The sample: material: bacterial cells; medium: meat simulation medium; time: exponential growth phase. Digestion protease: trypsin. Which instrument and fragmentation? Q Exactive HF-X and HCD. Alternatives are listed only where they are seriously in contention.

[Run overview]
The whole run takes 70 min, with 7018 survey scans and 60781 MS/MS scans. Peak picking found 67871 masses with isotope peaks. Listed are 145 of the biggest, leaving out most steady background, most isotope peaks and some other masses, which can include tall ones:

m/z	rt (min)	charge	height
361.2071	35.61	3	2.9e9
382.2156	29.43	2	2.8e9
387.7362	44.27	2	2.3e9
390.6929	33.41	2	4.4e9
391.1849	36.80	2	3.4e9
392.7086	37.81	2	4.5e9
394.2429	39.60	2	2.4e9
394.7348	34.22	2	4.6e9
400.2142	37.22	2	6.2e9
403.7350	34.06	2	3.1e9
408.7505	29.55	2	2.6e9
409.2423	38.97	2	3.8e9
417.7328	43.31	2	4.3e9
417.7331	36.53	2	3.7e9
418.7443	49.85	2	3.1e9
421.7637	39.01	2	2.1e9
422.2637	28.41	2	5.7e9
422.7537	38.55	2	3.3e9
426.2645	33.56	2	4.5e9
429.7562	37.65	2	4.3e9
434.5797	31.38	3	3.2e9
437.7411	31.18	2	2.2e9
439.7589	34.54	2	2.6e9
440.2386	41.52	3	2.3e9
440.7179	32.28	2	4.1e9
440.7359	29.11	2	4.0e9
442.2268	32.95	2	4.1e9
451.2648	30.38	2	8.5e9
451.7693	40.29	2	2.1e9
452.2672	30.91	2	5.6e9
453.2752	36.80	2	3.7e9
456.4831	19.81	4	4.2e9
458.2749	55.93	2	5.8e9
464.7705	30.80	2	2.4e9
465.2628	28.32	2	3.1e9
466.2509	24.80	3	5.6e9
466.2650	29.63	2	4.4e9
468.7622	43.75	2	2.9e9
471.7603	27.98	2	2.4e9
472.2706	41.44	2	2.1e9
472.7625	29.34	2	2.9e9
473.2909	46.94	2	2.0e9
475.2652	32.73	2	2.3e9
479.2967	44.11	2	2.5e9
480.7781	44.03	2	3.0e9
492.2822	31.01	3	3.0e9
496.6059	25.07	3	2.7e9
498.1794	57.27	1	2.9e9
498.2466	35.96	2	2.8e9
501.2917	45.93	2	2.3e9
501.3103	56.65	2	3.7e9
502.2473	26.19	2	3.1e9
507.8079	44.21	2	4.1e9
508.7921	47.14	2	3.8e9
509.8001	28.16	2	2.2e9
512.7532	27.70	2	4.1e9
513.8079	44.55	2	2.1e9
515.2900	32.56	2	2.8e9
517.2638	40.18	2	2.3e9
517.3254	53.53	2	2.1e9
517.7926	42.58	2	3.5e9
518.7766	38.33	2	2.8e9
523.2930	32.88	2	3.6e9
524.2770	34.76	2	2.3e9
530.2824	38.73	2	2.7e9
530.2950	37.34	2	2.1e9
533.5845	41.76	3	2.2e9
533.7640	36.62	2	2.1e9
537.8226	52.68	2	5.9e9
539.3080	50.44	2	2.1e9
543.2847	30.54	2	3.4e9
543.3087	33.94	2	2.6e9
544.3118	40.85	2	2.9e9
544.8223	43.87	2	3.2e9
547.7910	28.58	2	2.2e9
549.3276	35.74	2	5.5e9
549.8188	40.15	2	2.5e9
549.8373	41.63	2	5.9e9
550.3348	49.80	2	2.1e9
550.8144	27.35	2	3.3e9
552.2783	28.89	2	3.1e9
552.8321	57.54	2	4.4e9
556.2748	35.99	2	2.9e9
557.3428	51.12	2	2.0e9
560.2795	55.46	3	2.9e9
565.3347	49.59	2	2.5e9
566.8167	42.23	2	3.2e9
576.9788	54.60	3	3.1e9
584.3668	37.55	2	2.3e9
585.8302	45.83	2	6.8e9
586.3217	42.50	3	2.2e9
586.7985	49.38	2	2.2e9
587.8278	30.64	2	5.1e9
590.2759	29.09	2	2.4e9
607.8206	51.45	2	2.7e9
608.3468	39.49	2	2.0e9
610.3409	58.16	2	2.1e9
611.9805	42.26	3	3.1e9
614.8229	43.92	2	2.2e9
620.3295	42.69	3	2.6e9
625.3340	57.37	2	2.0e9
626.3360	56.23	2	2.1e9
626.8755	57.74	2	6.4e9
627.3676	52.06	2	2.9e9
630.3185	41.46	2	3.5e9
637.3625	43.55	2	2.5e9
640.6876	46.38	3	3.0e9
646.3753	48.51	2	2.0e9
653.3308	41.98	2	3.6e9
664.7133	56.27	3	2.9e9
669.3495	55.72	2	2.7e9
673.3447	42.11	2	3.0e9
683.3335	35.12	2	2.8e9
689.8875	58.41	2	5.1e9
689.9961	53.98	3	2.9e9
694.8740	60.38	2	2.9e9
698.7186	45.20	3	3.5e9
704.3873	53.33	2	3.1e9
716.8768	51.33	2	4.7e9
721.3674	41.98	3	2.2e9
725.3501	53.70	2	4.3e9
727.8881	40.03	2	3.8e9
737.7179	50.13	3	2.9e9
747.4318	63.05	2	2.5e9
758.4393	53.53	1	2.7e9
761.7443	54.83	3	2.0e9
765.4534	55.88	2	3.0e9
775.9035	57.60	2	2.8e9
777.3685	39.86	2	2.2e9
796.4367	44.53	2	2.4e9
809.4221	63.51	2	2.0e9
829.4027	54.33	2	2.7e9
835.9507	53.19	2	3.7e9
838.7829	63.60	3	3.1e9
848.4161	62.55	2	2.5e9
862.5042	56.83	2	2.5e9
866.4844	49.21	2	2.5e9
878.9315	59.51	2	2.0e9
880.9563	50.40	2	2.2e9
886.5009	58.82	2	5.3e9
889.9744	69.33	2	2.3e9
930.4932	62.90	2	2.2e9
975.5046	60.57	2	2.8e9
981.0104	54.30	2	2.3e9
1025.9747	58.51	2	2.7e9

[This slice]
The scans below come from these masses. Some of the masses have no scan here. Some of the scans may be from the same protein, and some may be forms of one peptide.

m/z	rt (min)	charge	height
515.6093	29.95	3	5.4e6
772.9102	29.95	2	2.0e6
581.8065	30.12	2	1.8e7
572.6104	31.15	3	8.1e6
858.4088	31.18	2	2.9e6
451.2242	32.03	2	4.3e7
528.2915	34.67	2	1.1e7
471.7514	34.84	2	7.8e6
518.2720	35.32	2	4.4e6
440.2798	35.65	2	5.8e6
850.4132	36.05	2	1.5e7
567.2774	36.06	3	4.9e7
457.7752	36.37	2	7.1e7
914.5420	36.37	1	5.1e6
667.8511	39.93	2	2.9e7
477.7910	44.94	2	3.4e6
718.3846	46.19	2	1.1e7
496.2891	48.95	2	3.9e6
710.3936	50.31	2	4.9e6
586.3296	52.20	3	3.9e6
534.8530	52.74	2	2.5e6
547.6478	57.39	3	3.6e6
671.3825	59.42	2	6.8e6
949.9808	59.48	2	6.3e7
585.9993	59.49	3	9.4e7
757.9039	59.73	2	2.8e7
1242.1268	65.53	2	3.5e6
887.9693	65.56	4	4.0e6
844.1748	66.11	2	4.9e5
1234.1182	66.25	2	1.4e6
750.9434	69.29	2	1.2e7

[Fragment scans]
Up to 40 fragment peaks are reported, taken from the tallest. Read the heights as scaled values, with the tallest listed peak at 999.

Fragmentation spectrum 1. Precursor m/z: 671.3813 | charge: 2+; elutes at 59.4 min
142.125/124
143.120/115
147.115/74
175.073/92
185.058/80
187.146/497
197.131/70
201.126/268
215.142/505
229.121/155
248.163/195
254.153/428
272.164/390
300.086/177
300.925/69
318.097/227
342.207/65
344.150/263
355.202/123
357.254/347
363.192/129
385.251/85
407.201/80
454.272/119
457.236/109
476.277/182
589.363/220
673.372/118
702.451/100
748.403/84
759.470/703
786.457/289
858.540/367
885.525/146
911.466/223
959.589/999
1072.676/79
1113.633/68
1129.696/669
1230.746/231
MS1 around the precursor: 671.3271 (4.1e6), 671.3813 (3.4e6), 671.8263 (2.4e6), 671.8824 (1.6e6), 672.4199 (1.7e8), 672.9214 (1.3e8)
Fragment annotation:
201.13: a2
229.12: b2
344.15: b3
457.24: b4
673.37: y5
786.46: y6
885.53: y7
1113.63: y9
Putative IDs:
* DLDLVLQQIER (secure, 99%)
Source protein: BglG family transcription antiterminator (KII88_03075, A0AB35FYU0)
Probably mixed in: DSDIYDLLMEK (2+), giving y1 147.12, b3 318.10, y3 407.20, y6 748.40, y7 911.47

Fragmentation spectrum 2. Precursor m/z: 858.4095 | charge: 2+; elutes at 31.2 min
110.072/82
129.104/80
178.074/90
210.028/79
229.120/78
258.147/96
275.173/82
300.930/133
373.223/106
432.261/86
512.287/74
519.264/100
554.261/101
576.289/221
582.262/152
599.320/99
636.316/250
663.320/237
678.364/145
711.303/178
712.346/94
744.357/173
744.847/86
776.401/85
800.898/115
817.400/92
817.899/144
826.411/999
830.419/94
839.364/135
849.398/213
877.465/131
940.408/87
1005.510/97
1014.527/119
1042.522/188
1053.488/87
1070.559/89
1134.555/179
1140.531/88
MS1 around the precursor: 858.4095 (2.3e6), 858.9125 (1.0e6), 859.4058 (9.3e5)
Fragment annotation:
110.07: imm. H
129.10: y1-H2O
229.12: b2
258.15: y2-NH3
275.17: y2
512.29: y5-CH4SO
519.26: y4
554.26: a5
576.29: y5
582.26: b5
599.32: y6-CH4SO
636.32: y11 2+
663.32: y6
711.30: b6
744.36: y13 2+
776.40: y7
800.90: y14 2+
826.41: parent-CH4SO 2+
839.36: b7
849.40: parent-H2O 2+
877.47: y8
940.41: b8
1005.51: y9
1053.49: b9
1070.56: y10-CH4SO
1134.56: y10
1140.53: b10
Putative IDs:
* DLSEHEQTLSGPM(ox)QK (secure, 99%)
Source protein: Gamma-glutamyl phosphate reductase (proA, A0AB35FXQ0)

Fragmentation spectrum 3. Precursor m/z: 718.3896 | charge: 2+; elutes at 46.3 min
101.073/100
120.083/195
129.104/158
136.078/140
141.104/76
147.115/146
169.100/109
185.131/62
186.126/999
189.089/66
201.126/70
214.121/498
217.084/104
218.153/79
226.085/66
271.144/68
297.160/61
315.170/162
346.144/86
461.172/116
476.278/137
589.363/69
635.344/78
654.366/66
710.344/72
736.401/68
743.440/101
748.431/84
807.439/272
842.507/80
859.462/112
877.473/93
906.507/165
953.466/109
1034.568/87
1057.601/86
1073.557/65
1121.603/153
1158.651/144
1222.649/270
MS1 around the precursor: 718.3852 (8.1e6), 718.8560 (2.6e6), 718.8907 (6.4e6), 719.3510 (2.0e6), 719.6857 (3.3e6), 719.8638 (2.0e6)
Fragment annotation:
101.07: imm. Q
129.10: y1-H2O
147.12: y1
186.13: a2
189.09: TS internal
201.13: VT internal
214.12: b2
297.16: b3-H2O
315.17: b3
476.28: y4
589.36: y5
736.40: y6
743.44: y7-CH4SO
807.44: y7
842.51: y8-CH4SO
906.51: y8
1034.57: y9
1057.60: y10-CH4SO
1121.60: y10
1158.65: y11-CH4SO
1222.65: y11
Putative IDs:
* NVTSQVAM(ox)LSLEK (secure, 99%)
Source protein: Gamma-glutamyl phosphate reductase (proA, A0AB35FXQ0)

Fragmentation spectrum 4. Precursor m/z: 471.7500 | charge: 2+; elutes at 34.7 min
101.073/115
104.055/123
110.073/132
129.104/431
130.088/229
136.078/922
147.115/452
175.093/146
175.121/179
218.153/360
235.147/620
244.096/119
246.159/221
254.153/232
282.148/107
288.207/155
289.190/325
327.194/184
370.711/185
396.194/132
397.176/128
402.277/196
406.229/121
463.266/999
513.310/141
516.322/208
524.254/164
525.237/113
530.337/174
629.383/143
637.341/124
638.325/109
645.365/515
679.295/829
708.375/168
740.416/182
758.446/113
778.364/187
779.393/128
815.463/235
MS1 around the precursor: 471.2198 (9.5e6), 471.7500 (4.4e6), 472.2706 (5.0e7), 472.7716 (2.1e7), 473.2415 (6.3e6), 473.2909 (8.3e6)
Fragment annotation:
104.06: imm. M
110.07: imm. H
175.09: a2
175.12: y1
288.21: y2
327.19: y5 2+
370.71: y6 2+
406.23: y7 2+
516.32: y4
740.42: y6
Putative IDs:
* MASHVELR (probable, 95%)
Source protein: Gamma-glutamyl phosphate reductase (proA, A0AB35FXQ0)

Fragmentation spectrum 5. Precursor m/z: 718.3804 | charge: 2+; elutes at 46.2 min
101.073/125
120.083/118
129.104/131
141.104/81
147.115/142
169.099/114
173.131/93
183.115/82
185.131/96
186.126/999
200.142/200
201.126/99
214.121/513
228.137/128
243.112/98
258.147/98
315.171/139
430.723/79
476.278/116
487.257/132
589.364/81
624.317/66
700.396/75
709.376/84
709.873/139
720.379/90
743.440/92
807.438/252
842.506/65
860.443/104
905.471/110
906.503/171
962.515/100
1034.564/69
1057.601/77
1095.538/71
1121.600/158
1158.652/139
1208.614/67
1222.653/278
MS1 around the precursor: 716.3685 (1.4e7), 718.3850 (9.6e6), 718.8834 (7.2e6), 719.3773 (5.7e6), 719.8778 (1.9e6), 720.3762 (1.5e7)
The same precursor as scan 3 and at about the same time. Shared peaks include that scan's y1, y4, y5, y7, y8, y9, y10 and y11.
Fragment annotation:
101.07: imm. Q
129.10: y1-H2O
147.12: y1
173.13: VT-CO internal
183.12: VT-H2O internal
186.13: a2
200.14: QV-CO internal
201.13: VT internal
214.12: b2
228.14: QV internal
258.15: y2-H2O
315.17: b3
476.28: y4
589.36: y5
709.38: parent-H2O 2+
709.87: parent-NH3 2+
743.44: y7-CH4SO
807.44: y7
842.51: y8-CH4SO
906.50: y8
1034.56: y9
1057.60: y10-CH4SO
1121.60: y10
1158.65: y11-CH4SO
1222.65: y11
Putative IDs:
* NVTSQVAM(ox)LSLEK (probable, 90%)
Source protein: Gamma-glutamyl phosphate reductase (proA, A0AB35FXQ0)

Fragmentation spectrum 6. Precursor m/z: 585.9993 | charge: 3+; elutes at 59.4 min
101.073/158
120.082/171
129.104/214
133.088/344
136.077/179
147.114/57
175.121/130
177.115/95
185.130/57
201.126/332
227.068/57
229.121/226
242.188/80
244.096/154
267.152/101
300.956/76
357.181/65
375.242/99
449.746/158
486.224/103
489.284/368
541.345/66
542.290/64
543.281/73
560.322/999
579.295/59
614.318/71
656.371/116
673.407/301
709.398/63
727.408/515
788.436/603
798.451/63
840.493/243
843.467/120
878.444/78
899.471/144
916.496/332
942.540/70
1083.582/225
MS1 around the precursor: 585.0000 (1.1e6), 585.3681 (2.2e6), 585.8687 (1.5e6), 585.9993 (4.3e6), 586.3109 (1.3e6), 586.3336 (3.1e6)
Fragment annotation:
101.07: imm. Q
175.12: y1
185.13: AI internal
201.13: SL internal
229.12: LD internal
242.19: b2
244.10: QD internal
357.18: IQD internal
375.24: y3
449.75: y8-H2O 2+
489.28: y4
541.35: b5
542.29: b10 2+
560.32: y5
656.37: b6
673.41: y6
709.40: b7-H2O
727.41: b7
788.44: y7
840.49: b8
899.47: y8-NH3
916.50: y8
1083.58: b10
Putative IDs:
* LKLDADAIQDIANSLR (secure, 99%)
Source protein: Gamma-glutamyl phosphate reductase (proA, A0AB35FXQ0)

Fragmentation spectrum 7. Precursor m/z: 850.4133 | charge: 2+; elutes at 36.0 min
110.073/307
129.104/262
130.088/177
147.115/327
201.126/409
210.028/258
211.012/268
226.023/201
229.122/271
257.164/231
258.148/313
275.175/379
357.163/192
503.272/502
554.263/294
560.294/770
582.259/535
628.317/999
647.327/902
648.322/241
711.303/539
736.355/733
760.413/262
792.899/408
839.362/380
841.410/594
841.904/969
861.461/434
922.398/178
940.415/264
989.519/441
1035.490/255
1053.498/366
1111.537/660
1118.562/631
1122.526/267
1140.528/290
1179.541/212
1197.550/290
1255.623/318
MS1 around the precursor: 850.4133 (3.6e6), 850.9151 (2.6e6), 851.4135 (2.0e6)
Compared with scan 2, the neutral mass is about 15.99 Da lighter. Shared peaks include that scan's b2, b5, b6, b7, b8, b9, b10 and y2. Shifted by that mass: scan 2's y4 to 503.27, y5 to 560.29, y6 to 647.33, y7 to 760.41, y8 to 861.46.
Fragment annotation:
110.07: imm. H
129.10: y1-H2O
130.09: y1-NH3
147.12: y1
201.13: a2
229.12: b2
257.16: y2-H2O
258.15: y2-NH3
275.18: y2
357.16: PMQ internal
503.27: y4
554.26: a5
560.29: y5
582.26: b5
628.32: y11 2+
647.33: y6
711.30: b6
736.36: y13 2+
760.41: y7
792.90: y14 2+
839.36: b7
841.41: parent-H2O 2+
841.90: parent-NH3 2+
861.46: y8
922.40: b8-H2O
940.42: b8
989.52: y9
1035.49: b9-H2O
1053.50: b9
1118.56: y10
1122.53: b10-H2O
1140.53: b10
1179.54: b11-H2O
1197.55: b11
1255.62: y11
Putative IDs:
* DLSEHEQTLSGPMQK (secure, 99%)
Source protein: Gamma-glutamyl phosphate reductase (proA, A0AB35FXQ0)

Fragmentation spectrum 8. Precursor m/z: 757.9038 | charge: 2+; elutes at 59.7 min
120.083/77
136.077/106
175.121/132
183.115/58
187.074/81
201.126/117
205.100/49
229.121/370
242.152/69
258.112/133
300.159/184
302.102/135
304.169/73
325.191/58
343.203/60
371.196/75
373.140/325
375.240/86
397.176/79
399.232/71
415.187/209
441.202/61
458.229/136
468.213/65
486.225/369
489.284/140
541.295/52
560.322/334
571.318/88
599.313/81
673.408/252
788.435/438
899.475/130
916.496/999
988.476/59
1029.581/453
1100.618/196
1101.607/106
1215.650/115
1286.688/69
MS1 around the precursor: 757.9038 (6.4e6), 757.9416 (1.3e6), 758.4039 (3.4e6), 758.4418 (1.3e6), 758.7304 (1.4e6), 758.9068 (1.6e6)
Against scan 6, the neutral mass is about 241.18 Da lighter. The peaks in common include scan 6's y1, y3, y4, y5, y6, y7 and y8. Moved by the same mass: that scan's b5 to 300.16 (b3 here), b6 to 415.19 (b4 here), b7 to 486.23 (b5 here), b8 to 599.31 (b6 here).
Fragment annotation:
175.12: y1
187.07: DA internal
201.13: a2
229.12: b2
242.15: IQ internal
258.11: ADA internal
300.16: b3
302.10: DAD internal
371.20: ADAI internal
373.14: DADA internal
375.24: y3
397.18: b4-H2O
415.19: b4
458.23: a5
468.21: b5-H2O
486.23: b5
489.28: y4
560.32: y5
571.32: a6
599.31: b6
673.41: y6
788.44: y7
899.48: y8-NH3
916.50: y8
1029.58: y9
1100.62: y10
1215.65: y11
1286.69: y12
Putative IDs:
* LDADAIQDIANSLR (secure, 99%)
Source protein: Gamma-glutamyl phosphate reductase (proA, A0AB35FXQ0)

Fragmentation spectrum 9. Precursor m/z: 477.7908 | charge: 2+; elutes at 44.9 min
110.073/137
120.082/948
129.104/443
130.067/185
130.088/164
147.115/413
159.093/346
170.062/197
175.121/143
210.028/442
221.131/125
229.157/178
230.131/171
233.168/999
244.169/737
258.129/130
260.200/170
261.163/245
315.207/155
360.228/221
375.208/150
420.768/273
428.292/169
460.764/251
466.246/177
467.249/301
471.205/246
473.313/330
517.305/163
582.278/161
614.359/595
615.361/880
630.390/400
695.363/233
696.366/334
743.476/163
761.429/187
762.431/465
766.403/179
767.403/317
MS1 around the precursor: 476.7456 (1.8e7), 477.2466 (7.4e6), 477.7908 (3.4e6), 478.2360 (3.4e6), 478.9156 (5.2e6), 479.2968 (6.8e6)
Fragment annotation:
129.10: y1-H2O
130.09: y1-NH3
147.12: y1
260.20: y2
420.77: y7 2+
517.31: y4
630.39: y5
743.48: y6
Putative IDs:
* NPLLQEIK (secure, 99%)
Source protein: BglG family transcription antiterminator (KII88_03075, A0AB35FYU0)

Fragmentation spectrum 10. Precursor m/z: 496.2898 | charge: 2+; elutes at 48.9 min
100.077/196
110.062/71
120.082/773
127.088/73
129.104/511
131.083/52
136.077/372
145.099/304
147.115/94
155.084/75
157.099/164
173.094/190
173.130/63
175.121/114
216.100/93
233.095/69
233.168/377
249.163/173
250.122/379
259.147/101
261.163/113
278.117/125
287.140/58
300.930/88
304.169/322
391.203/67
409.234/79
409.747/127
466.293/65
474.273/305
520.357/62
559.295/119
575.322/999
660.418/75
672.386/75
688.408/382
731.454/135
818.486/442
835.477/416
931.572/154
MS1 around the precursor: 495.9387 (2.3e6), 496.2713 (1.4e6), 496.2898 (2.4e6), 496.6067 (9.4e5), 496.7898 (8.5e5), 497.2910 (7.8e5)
Fragment annotation:
120.08: imm. F
129.10: a2
157.10: b2
175.12: y1
233.17: FI-CO internal
261.16: FI internal
287.14: y2-NH3
304.17: b3
409.23: y7-H2O 2+
474.27: y4
575.32: b6
660.42: a7
688.41: b7
835.48: y7
Putative IDs:
* GVFITGLER (secure, 99%)
Source protein: BglG family transcription antiterminator (KII88_03075, A0AB35FYU0)

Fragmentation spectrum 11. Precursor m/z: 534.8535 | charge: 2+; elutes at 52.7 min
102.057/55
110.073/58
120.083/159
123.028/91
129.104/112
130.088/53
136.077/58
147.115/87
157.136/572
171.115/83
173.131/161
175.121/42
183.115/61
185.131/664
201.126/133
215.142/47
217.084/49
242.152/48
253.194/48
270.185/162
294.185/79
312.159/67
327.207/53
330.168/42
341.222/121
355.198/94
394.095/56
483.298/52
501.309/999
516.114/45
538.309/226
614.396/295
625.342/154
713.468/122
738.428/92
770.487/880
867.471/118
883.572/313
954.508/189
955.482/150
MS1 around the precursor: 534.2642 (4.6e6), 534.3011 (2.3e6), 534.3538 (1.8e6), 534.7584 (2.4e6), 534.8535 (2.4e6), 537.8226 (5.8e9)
Fragment annotation:
129.10: y1-H2O
130.09: y1-NH3
147.12: y1
157.14: a2
171.12: IG internal
185.13: b2
242.15: y5-H2O 2+
270.19: IGV internal
341.22: AIGV internal
483.30: y5-H2O
501.31: y5
614.40: y6
713.47: y7
770.49: y8
883.57: y9
Putative IDs:
* IAIGVIPSGLK with an M+1 precursor (secure, 99%)
Source protein: BglG family transcription antiterminator (KII88_03075, A0AB35FYU0)

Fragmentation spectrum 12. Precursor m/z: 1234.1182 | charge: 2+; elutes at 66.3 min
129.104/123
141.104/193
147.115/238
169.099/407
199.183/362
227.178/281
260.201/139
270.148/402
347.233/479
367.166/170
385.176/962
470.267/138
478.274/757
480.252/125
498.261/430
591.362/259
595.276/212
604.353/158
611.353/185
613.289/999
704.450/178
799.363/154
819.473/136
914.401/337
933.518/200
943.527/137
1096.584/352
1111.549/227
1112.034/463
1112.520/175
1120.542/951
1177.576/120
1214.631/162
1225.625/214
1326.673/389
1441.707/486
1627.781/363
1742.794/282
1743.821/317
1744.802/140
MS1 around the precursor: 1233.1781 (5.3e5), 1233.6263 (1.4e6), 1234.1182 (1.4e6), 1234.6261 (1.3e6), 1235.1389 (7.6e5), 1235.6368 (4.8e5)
Fragment annotation:
129.10: y1-H2O
141.10: PA-CO internal
147.12: y1
169.10: PA internal
199.18: a2
227.18: b2
260.20: y2
270.15: PAT internal
347.23: y3
385.18: PATD internal
478.27: y4
498.26: PATDL internal
591.36: y5
611.35: b6
613.29: PATDLD internal
704.45: y6
819.47: y7
933.52: y8
1096.58: y9
1112.03: y19-NH3 2+
1120.54: y19 2+
1225.63: y10
1326.67: y11
1441.71: y12
1627.78: y13
1742.79: y14
1744.80: b15-H2O
Putative IDs:
* ILPATDLDWDTEYNDLIMSIK with an M+1 precursor (secure, 99%)
Source protein: Gamma-glutamyl phosphate reductase (proA, A0AB35FXQ0)

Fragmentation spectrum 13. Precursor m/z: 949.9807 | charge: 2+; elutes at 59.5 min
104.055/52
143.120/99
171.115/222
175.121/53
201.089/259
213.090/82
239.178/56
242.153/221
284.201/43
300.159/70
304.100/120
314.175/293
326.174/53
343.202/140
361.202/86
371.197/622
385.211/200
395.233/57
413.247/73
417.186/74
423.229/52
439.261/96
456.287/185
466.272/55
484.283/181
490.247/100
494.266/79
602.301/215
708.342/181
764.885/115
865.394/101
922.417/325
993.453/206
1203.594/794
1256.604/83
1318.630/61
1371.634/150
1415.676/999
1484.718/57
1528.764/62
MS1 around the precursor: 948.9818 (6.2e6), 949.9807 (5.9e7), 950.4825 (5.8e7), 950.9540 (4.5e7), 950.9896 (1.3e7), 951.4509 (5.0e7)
Fragment annotation:
143.12: a2
171.12: b2
175.12: y1
201.09: AE internal
213.09: PD internal
242.15: b3
300.16: VAE internal
314.18: AEL internal
326.17: LPD internal
343.20: a4
361.20: y2
371.20: b4
413.25: VAEL internal
423.23: LPDP internal
456.29: a5
466.27: b5-H2O
484.28: b5
490.25: y3
494.27: PDPLA internal
602.30: y10 2+
708.34: y12 2+
764.89: y13 2+
865.39: y6
922.42: y7
993.45: y8
1203.59: y10
1318.63: y11
1415.68: y12
1528.76: y13
Putative IDs:
* AVAELPDPLAGPYDEWR (secure, 99%)
Source protein: Gamma-glutamyl phosphate reductase (proA, A0AB35FXQ0)
Probably mixed in: GDMLIDGGNTFFEDTIR (2+), giving b3 304.10, b4 417.19, y11 1256.60, y12 1371.63, y13 1484.72

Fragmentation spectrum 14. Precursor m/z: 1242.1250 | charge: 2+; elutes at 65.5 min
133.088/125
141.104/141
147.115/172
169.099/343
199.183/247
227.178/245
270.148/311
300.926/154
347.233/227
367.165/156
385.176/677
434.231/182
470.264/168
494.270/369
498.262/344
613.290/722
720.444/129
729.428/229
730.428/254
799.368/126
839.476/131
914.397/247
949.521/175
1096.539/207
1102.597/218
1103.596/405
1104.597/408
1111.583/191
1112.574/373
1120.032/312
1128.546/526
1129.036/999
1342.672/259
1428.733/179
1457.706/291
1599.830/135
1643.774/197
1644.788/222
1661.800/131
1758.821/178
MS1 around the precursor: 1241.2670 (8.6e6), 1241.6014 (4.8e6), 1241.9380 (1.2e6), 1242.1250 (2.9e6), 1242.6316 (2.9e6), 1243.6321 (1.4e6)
Fragment annotation:
147.12: y1
199.18: a2
227.18: b2
270.15: PAT internal
347.23: y3
385.18: PATD internal
494.27: y4
498.26: PATDL internal
613.29: PATDLD internal
720.44: y6
839.48: b8
949.52: y8
1096.54: y19-CH4SO 2+
1112.57: y9
1120.03: y19-NH3 2+
1128.55: y19 2+
1342.67: y11
1457.71: y12
1643.77: y13
1644.79: y13 isotope
1758.82: y14
Putative IDs:
* ILPATDLDWDTEYNDLIM(ox)SIK with an M+1 precursor (secure, 99%)
Source protein: Gamma-glutamyl phosphate reductase (proA, A0AB35FXQ0)

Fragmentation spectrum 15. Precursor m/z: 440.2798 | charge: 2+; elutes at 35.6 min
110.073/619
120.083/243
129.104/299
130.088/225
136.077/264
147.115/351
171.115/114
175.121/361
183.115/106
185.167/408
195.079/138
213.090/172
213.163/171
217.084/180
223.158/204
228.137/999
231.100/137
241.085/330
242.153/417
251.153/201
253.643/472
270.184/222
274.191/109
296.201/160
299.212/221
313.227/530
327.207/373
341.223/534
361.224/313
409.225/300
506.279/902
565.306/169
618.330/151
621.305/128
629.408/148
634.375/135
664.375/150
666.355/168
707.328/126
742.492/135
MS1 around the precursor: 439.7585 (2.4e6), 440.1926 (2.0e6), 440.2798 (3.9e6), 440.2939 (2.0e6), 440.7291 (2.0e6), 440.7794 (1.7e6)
Fragment annotation:
110.07: imm. H
129.10: y1-H2O
130.09: y1-NH3
147.12: y1
223.16: a2
251.15: b2
629.41: y6
634.38: b6
742.49: y7
Putative IDs:
* HLNIVGVK (secure, 99%)
Source protein: BglG family transcription antiterminator (KII88_03075, A0AB35FYU0)

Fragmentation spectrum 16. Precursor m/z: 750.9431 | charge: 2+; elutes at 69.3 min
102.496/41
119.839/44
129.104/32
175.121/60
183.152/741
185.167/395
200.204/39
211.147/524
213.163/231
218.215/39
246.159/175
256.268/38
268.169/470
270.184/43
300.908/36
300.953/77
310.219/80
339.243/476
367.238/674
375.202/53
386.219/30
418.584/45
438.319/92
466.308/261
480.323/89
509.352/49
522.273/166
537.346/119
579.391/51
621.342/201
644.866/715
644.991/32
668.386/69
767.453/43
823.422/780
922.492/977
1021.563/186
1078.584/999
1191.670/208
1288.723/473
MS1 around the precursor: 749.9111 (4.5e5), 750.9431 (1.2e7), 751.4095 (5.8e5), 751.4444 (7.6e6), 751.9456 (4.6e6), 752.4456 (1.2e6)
Fragment annotation:
175.12: y1
183.15: PL-CO internal
185.17: a2
211.15: PL internal
213.16: b2
246.16: y2
268.17: PLG internal
270.18: LGV internal
310.22: b3
367.24: VPLG internal
375.20: y3
466.31: PLGVV internal
480.32: b5
522.27: y4
537.35: PLGVVA internal
579.39: b6
621.34: y5
644.87: y12 2+
823.42: y7
922.49: y8
1021.56: y9
1078.58: y10
1191.67: y11
1288.72: y12
Putative IDs:
* IVPLGVVAMVFEAR (secure, 99%)
Source protein: Gamma-glutamyl phosphate reductase (proA, A0AB35FXQ0)

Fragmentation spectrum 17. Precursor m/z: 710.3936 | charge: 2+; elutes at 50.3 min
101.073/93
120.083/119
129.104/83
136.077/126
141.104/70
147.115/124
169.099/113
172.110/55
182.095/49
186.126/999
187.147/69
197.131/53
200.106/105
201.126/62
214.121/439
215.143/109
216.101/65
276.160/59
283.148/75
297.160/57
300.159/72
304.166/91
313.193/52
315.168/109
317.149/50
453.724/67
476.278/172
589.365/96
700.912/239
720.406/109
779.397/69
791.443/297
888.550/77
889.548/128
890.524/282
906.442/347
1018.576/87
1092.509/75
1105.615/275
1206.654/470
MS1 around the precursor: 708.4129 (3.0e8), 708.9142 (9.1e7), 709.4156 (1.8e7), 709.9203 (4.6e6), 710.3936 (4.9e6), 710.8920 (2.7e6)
Compared with scan 5, the neutral mass is about 15.97 Da lighter. The peaks in common include scan 5's b2, b3, y1, y4 and y5. Moved by the same mass: that scan's y9 to 1018.58, y10 to 1105.62, y11 to 1206.65.
Fragment annotation:
101.07: imm. Q
129.10: y1-H2O
147.12: y1
186.13: a2
201.13: VT internal
214.12: b2
216.10: SQ internal
276.16: y2
297.16: b3-H2O
315.17: b3
317.15: TSQ internal
476.28: y4
589.37: y5
720.41: y6
791.44: y7
1018.58: y9
1105.62: y10
1206.65: y11
Putative IDs:
* NVTSQVAMLSLEK (probable, 90%)
Source protein: Gamma-glutamyl phosphate reductase (proA, A0AB35FXQ0)

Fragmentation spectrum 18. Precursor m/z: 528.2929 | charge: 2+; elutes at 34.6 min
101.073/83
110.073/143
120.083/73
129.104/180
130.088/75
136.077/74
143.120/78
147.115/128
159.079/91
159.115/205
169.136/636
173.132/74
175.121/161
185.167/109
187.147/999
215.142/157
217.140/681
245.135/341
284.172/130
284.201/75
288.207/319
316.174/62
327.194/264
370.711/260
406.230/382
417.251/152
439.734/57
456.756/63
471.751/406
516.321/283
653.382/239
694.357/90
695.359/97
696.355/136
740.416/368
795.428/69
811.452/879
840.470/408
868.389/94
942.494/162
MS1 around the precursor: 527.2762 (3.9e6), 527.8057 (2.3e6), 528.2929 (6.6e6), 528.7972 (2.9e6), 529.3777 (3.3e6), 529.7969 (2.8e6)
Relative to scan 4, the neutral mass is about 113.09 Da heavier. The peaks in common include scan 4's y1, y2, y4, y5 2+, y6, y6 2+ and y7 2+.
Fragment annotation:
110.07: imm. H
159.08: AS internal
175.12: y1
217.14: a2
245.14: b2
288.21: y2
316.17: b3
327.19: y5 2+
370.71: y6 2+
406.23: y7 2+
417.25: y3
471.75: y8 2+
516.32: y4
653.38: y5
740.42: y6
811.45: y7
942.49: y8
Putative IDs:
* LMASHVELR (secure, 99%)
Source protein: Gamma-glutamyl phosphate reductase (proA, A0AB35FXQ0)

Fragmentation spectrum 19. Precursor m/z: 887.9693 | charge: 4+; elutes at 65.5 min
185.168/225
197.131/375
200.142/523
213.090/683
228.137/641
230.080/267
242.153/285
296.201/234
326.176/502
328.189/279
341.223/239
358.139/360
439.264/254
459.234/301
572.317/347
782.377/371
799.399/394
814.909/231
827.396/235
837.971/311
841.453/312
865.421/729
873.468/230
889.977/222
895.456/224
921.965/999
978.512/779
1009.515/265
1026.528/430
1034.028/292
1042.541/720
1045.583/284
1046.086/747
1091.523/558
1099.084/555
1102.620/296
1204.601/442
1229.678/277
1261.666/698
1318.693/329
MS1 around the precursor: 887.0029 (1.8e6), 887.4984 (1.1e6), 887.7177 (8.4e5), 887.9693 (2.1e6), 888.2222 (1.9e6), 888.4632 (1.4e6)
Fragment annotation:
200.14: a2
213.09: PD internal
228.14: b2
230.08: DN internal
242.15: QL internal
326.18: PDI internal
341.22: b3
358.14: DNQ internal
439.26: PDII internal
782.38: b7-NH3
799.40: b7
814.91: y14 2+
841.45: y22 3+
865.42: y15 2+
873.47: y7
895.46: b8-NH3
921.97: y16 2+
978.51: y17 2+
1009.52: b9-NH3
1026.53: b9
1034.03: y18-NH3 2+
1042.54: y18 2+
1099.08: y19 2+
1261.67: y22 2+
1318.69: y23 2+
Putative IDs:
* QVLTDNQLNPDIIQLITDTSHESVSTLLHM(ox)R with an M+1 precursor (probable, 85%)
Source protein: Gamma-glutamyl phosphate reductase (proA, A0AB35FXQ0)

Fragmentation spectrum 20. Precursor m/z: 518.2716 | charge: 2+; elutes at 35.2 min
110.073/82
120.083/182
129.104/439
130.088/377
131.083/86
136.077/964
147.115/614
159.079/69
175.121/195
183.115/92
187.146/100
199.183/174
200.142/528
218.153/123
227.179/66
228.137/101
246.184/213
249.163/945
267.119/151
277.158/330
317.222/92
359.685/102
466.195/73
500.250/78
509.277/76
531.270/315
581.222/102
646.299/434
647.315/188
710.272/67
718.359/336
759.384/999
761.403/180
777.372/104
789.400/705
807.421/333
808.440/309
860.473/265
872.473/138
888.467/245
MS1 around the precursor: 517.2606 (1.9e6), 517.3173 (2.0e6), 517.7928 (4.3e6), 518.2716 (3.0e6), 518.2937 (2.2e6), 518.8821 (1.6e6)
Fragment annotation:
136.08: imm. Y
175.12: y1
249.16: a2
277.16: b2
531.27: y4
646.30: y5
759.38: y6
872.47: y7
Putative IDs:
* YLLDNQNR (secure, 99%)
Source protein: BglG family transcription antiterminator (KII88_03075, A0AB35FYU0)
Probably mixed in: RDEVFAAVK (2+), giving y1 147.12, y2 246.18, y3 317.22, b4 500.25, b6 718.36, b7 789.40, b8 888.47

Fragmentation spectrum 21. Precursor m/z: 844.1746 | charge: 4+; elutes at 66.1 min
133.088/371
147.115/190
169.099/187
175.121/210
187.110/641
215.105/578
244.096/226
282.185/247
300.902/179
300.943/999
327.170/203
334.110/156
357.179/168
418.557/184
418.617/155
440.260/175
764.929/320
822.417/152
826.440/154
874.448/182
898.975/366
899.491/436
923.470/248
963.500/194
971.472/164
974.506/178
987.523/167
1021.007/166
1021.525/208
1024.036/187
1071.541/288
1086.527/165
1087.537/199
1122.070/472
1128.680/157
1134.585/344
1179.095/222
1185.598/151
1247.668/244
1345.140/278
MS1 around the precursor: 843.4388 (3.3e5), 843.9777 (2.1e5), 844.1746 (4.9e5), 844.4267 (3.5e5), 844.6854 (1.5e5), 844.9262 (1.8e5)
Fragment annotation:
175.12: y1
187.11: a2
215.11: b2
334.11: SDM internal
357.18: LDQ internal
898.98: y15 2+
963.50: y16 2+
1021.01: y17 2+
1071.54: y18 2+
1086.53: y28 3+
1122.07: y19 2+
1345.14: y23 2+
Putative IDs:
* DVLDQLSDMITTDEPSDFKQELLDQIAHR with an M+1 precursor (probable, 90%)
Source protein: BglG family transcription antiterminator (KII88_03075, A0AB35FYU0)

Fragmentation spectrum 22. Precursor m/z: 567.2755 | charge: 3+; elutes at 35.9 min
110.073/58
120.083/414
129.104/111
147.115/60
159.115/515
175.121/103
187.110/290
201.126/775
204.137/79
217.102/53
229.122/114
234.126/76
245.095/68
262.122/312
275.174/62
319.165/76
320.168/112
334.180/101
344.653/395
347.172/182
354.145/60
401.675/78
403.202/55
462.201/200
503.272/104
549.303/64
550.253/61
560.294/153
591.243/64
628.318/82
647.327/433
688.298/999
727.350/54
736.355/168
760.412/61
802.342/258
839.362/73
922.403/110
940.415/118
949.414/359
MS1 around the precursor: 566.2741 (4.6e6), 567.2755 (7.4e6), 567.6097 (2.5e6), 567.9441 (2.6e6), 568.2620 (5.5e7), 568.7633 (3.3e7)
Same neutral mass as scan 7, at another charge and at about the same time. The peaks in common include that scan's y1, y2, y4, y5, y6, y7, y11 2+ and y13 2+.
Fragment annotation:
110.07: imm. H
129.10: y1-H2O
147.12: y1
201.13: a2
229.12: b2
275.17: y2
354.15: SEH internal
462.20: b8-NH3 2+
503.27: y4
560.29: y5
628.32: y11 2+
647.33: y6
727.35: y13-H2O 2+
736.36: y13 2+
760.41: y7
839.36: b7
922.40: b8-H2O
940.42: b8
Putative IDs:
* DLSEHEQTLSGPMQK (secure, 99%)
Source protein: Gamma-glutamyl phosphate reductase (proA, A0AB35FXQ0)

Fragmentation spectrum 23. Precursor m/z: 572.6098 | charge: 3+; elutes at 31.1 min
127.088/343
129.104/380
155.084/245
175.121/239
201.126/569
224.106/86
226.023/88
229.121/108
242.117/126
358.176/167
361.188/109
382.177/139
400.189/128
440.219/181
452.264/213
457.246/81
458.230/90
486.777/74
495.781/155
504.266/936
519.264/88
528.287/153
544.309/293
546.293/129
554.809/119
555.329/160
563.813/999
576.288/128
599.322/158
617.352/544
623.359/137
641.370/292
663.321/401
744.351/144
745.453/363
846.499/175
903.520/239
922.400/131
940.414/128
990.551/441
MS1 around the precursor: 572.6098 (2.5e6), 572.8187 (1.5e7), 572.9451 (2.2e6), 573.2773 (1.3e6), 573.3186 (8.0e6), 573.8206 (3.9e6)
The same neutral mass as scan 2, at another charge and at about the same time. Recurring here: scan 2's b2, b8, y4, y5, y6 and y13 2+.
Fragment annotation:
129.10: y1-H2O
201.13: a2
229.12: b2
519.26: y4
576.29: y5
599.32: y6-CH4SO
663.32: y6
744.35: y13 2+
922.40: b8-H2O
940.41: b8
Putative IDs:
* DLSEHEQTLSGPM(ox)QK (probable, 90%)
Source protein: Gamma-glutamyl phosphate reductase (proA, A0AB35FXQ0)
Probably mixed in: GPSGTKLPMTR (2+), giving b2 155.08, y1 175.12, b3 242.12, b5 400.19, y4 504.27, b6 528.29, y5 617.35, b7 641.37, y6 745.45, y7 846.50, y8 903.52, y9 990.55

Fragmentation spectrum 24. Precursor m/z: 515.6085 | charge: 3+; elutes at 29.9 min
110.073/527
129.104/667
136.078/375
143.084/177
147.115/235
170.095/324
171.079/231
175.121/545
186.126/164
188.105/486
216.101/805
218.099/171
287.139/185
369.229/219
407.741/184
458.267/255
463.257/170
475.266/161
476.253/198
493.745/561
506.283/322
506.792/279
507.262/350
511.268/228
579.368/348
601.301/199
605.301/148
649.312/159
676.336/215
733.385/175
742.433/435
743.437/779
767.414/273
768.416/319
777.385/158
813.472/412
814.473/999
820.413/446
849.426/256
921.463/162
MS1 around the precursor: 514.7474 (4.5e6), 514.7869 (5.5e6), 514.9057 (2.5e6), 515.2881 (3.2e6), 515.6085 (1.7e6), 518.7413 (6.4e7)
Fragment annotation:
129.10: y1-H2O
147.12: y1
186.13: b2
511.27: b5
733.39: y6
820.41: y7
921.46: y8
Putative IDs:
* GKNPNITSDETLQK (probable, 90%)
Source protein: BglG family transcription antiterminator (KII88_03075, A0AB35FYU0)
Probably mixed in: NTAYYLKR (2+), giving y1 175.12, b2 216.10, b3 287.14, y4 579.37, y5 742.43, y6 813.47

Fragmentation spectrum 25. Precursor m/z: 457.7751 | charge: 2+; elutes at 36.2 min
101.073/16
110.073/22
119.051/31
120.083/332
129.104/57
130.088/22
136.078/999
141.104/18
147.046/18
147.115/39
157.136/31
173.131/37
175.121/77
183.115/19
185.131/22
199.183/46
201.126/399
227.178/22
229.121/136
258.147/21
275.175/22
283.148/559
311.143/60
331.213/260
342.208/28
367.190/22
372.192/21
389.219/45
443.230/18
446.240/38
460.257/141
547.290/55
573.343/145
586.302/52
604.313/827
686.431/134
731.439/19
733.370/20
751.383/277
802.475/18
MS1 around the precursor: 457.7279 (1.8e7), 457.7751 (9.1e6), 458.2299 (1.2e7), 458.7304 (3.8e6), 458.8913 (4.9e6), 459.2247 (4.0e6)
Fragment annotation:
101.07: imm. Q
129.10: y1-H2O
130.09: y1-NH3
147.12: y1
201.13: a2
229.12: b2
258.15: y2-NH3
275.18: y2
342.21: b3
372.19: y3-NH3
389.22: y3
443.23: y4-NH3
460.26: y4
573.34: y5
686.43: y6
Putative IDs:
* DIIIANQK (secure, 99%)
Source protein: Gamma-glutamyl phosphate reductase (proA, A0AB35FXQ0)

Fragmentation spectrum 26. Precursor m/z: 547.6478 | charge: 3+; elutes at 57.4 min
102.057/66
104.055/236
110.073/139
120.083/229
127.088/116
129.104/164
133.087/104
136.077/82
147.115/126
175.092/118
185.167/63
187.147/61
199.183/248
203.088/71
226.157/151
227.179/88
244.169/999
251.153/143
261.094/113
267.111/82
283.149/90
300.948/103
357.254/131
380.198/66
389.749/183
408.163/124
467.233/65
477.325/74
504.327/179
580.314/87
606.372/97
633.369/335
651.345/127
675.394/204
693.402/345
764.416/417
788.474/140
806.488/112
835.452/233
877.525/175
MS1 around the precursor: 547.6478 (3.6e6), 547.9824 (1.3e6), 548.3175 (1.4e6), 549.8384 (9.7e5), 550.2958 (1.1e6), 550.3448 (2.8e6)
Fragment annotation:
102.06: imm. E
104.06: imm. M
110.07: imm. H
120.08: imm. F
129.10: y1-H2O
147.12: y1
175.09: AM-CO internal
199.18: a2
203.09: AM internal
226.16: y2-H2O
227.18: b2
244.17: y2
251.15: IH internal
261.09: ME internal
267.11: HE internal
357.25: y3
380.20: IHE internal
408.16: MEF internal
467.23: IHES internal
477.33: b4
504.33: y4
606.37: b5
633.37: y5
651.35: y11 2+
675.39: b6-H2O
693.40: b6
764.42: y6
788.47: b7-H2O
806.49: b7
835.45: y7
877.53: b8
Putative IDs:
* LLIHESIAMEFLPK (secure, 99%)
Source protein: Gamma-glutamyl phosphate reductase (proA, A0AB35FXQ0)

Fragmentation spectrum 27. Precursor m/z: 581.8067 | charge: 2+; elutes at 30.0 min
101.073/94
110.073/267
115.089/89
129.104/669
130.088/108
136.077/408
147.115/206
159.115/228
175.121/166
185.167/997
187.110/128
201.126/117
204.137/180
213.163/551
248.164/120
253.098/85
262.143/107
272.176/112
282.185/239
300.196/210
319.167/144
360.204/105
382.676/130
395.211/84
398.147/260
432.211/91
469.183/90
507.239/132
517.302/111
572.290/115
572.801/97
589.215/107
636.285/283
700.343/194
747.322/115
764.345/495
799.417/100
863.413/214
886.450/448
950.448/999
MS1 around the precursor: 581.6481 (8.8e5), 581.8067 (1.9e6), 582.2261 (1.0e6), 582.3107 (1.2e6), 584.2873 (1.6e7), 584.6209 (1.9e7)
Fragment annotation:
101.07: imm. Q
159.12: SV-CO internal
175.12: y1
185.17: a2
187.11: SV internal
201.13: LS internal
213.16: b2
282.19: b3-H2O
300.20: b3
360.20: y3
382.68: y6 2+
432.21: y7 2+
507.24: y4
572.29: y5-CH4SO
572.80: parent-H2O 2+
636.29: y5
700.34: y6-CH4SO
747.32: y6-NH3
764.35: y6
799.42: y7-CH4SO
863.41: y7
886.45: y8-CH4SO
950.45: y8
Putative IDs:
* VLSVQEM(ox)GQR (secure, 99%)
Source protein: Gamma-glutamyl phosphate reductase (proA, A0AB35FXQ0)

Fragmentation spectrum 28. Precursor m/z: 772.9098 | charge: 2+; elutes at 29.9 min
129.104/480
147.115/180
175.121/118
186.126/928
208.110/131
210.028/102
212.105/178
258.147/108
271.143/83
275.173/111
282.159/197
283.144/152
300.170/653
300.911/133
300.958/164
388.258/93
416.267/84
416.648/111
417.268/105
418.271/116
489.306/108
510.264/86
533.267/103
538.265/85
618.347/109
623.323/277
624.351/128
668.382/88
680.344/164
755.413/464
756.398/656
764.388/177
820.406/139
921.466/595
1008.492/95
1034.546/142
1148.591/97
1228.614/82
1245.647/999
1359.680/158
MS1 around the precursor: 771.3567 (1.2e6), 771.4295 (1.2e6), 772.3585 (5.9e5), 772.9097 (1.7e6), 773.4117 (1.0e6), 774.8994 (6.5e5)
Same neutral mass as scan 24, at another charge and at about the same time. Shared peaks include that scan's b2, y1, y7 and y8.
Fragment annotation:
129.10: y1-H2O
147.12: y1
186.13: b2
212.11: NP internal
258.15: y2-NH3
275.17: y2
282.16: b3-H2O
283.14: b3-NH3
300.17: b3
388.26: y3
489.31: y4
618.35: y5
623.32: y11 2+
624.35: b6
680.34: y12 2+
764.39: parent-NH3 2+
820.41: y7
921.47: y8
1034.55: y9
1148.59: y10
1228.61: y11-NH3
1245.65: y11
1359.68: y12
Putative IDs:
* GKNPNITSDETLQK (secure, 99%)
Source protein: BglG family transcription antiterminator (KII88_03075, A0AB35FYU0)

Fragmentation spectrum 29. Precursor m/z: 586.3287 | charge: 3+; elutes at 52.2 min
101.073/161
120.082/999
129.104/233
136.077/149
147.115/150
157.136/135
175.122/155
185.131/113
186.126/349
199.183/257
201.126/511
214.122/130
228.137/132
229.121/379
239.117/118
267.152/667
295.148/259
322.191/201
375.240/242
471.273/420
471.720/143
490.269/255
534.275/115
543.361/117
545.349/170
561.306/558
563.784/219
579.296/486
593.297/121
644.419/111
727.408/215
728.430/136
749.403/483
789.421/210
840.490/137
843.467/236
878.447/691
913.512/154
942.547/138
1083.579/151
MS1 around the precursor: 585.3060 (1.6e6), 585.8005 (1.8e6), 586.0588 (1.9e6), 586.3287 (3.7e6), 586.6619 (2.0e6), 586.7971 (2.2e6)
Relative to scan 6, the neutral mass is about 0.99 Da heavier. Shared peaks include scan 6's b7, b8, b10, y1 and y3. Moved by the same mass: scan 6's y4 to 490.27, y5 to 561.31, y7 to 789.42.
Fragment annotation:
101.07: imm. Q
175.12: y1
375.24: y3
490.27: y4
561.31: y5
727.41: b7
789.42: y7
840.49: b8
1083.58: b10
Putative IDs:
* LKLDADAIQDIAN(deam)SLR (secure, 98%)
Source protein: Gamma-glutamyl phosphate reductase (proA, A0AB35FXQ0)

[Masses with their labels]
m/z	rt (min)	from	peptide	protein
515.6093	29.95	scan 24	GKNPNITSDETLQK	BglG family transcription antiterminator (A0AB35FYU0)
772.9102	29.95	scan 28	GKNPNITSDETLQK	BglG family transcription antiterminator (A0AB35FYU0)
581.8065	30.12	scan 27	VLSVQEM(ox)GQR	proA
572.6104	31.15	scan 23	DLSEHEQTLSGPM(ox)QK	proA
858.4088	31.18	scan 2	DLSEHEQTLSGPM(ox)QK	proA
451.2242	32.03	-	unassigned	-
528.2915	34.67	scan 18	LMASHVELR	proA
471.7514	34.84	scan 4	MASHVELR	proA
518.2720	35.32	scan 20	YLLDNQNR	BglG family transcription antiterminator (A0AB35FYU0)
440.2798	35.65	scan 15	HLNIVGVK	BglG family transcription antiterminator (A0AB35FYU0)
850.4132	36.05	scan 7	DLSEHEQTLSGPMQK	proA
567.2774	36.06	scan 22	DLSEHEQTLSGPMQK	proA
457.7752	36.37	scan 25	DIIIANQK	proA
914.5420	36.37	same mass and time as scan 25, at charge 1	DIIIANQK	proA
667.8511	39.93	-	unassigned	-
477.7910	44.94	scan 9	NPLLQEIK	BglG family transcription antiterminator (A0AB35FYU0)
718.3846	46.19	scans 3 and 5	NVTSQVAM(ox)LSLEK	proA
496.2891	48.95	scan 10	GVFITGLER	BglG family transcription antiterminator (A0AB35FYU0)
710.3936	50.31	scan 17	NVTSQVAMLSLEK	proA
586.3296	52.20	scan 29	LKLDADAIQDIAN(deam)SLR	proA
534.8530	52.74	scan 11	IAIGVIPSGLK with an M+1 precursor	BglG family transcription antiterminator (A0AB35FYU0)
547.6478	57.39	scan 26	LLIHESIAMEFLPK	proA
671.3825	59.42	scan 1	DLDLVLQQIER	BglG family transcription antiterminator (A0AB35FYU0)
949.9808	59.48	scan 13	AVAELPDPLAGPYDEWR	proA
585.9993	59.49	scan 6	LKLDADAIQDIANSLR	proA
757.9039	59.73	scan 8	LDADAIQDIANSLR	proA
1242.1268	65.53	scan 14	ILPATDLDWDTEYNDLIM(ox)SIK with an M+1 precursor	proA
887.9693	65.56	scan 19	QVLTDNQLNPDIIQLITDTSHESVSTLLHM(ox)R with an M+1 precursor	proA
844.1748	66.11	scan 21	DVLDQLSDMITTDEPSDFKQELLDQIAHR with an M+1 precursor	BglG family transcription antiterminator (A0AB35FYU0)
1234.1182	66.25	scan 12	ILPATDLDWDTEYNDLIMSIK with an M+1 precursor	proA
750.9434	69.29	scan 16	IVPLGVVAMVFEAR	proA

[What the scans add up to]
- Scans 1, 9, 10, 11, 15, 20, 21, 24 and 28: 8 peptides of BglG family transcription antiterminator (KII88_03075, A0AB35FYU0). These scans cover residues 11-18, 154-162, 287-311, 346-353, 430-437, 533-561 and 588-598 of its 665 residues.
- Scans 2, 3, 4, 5, 6, 7, 8, 12, 13, 14, 16, 17, 18, 19, 22, 23, 25, 26, 27 and 29: 13 peptides of Gamma-glutamyl phosphate reductase (proA, A0AB35FXQ0). These scans cover residues 2-11, 14-26, 44-66, 68-100, 111-124, 163-193, 261-274, 279-287 and 299-319 of its 415 residues.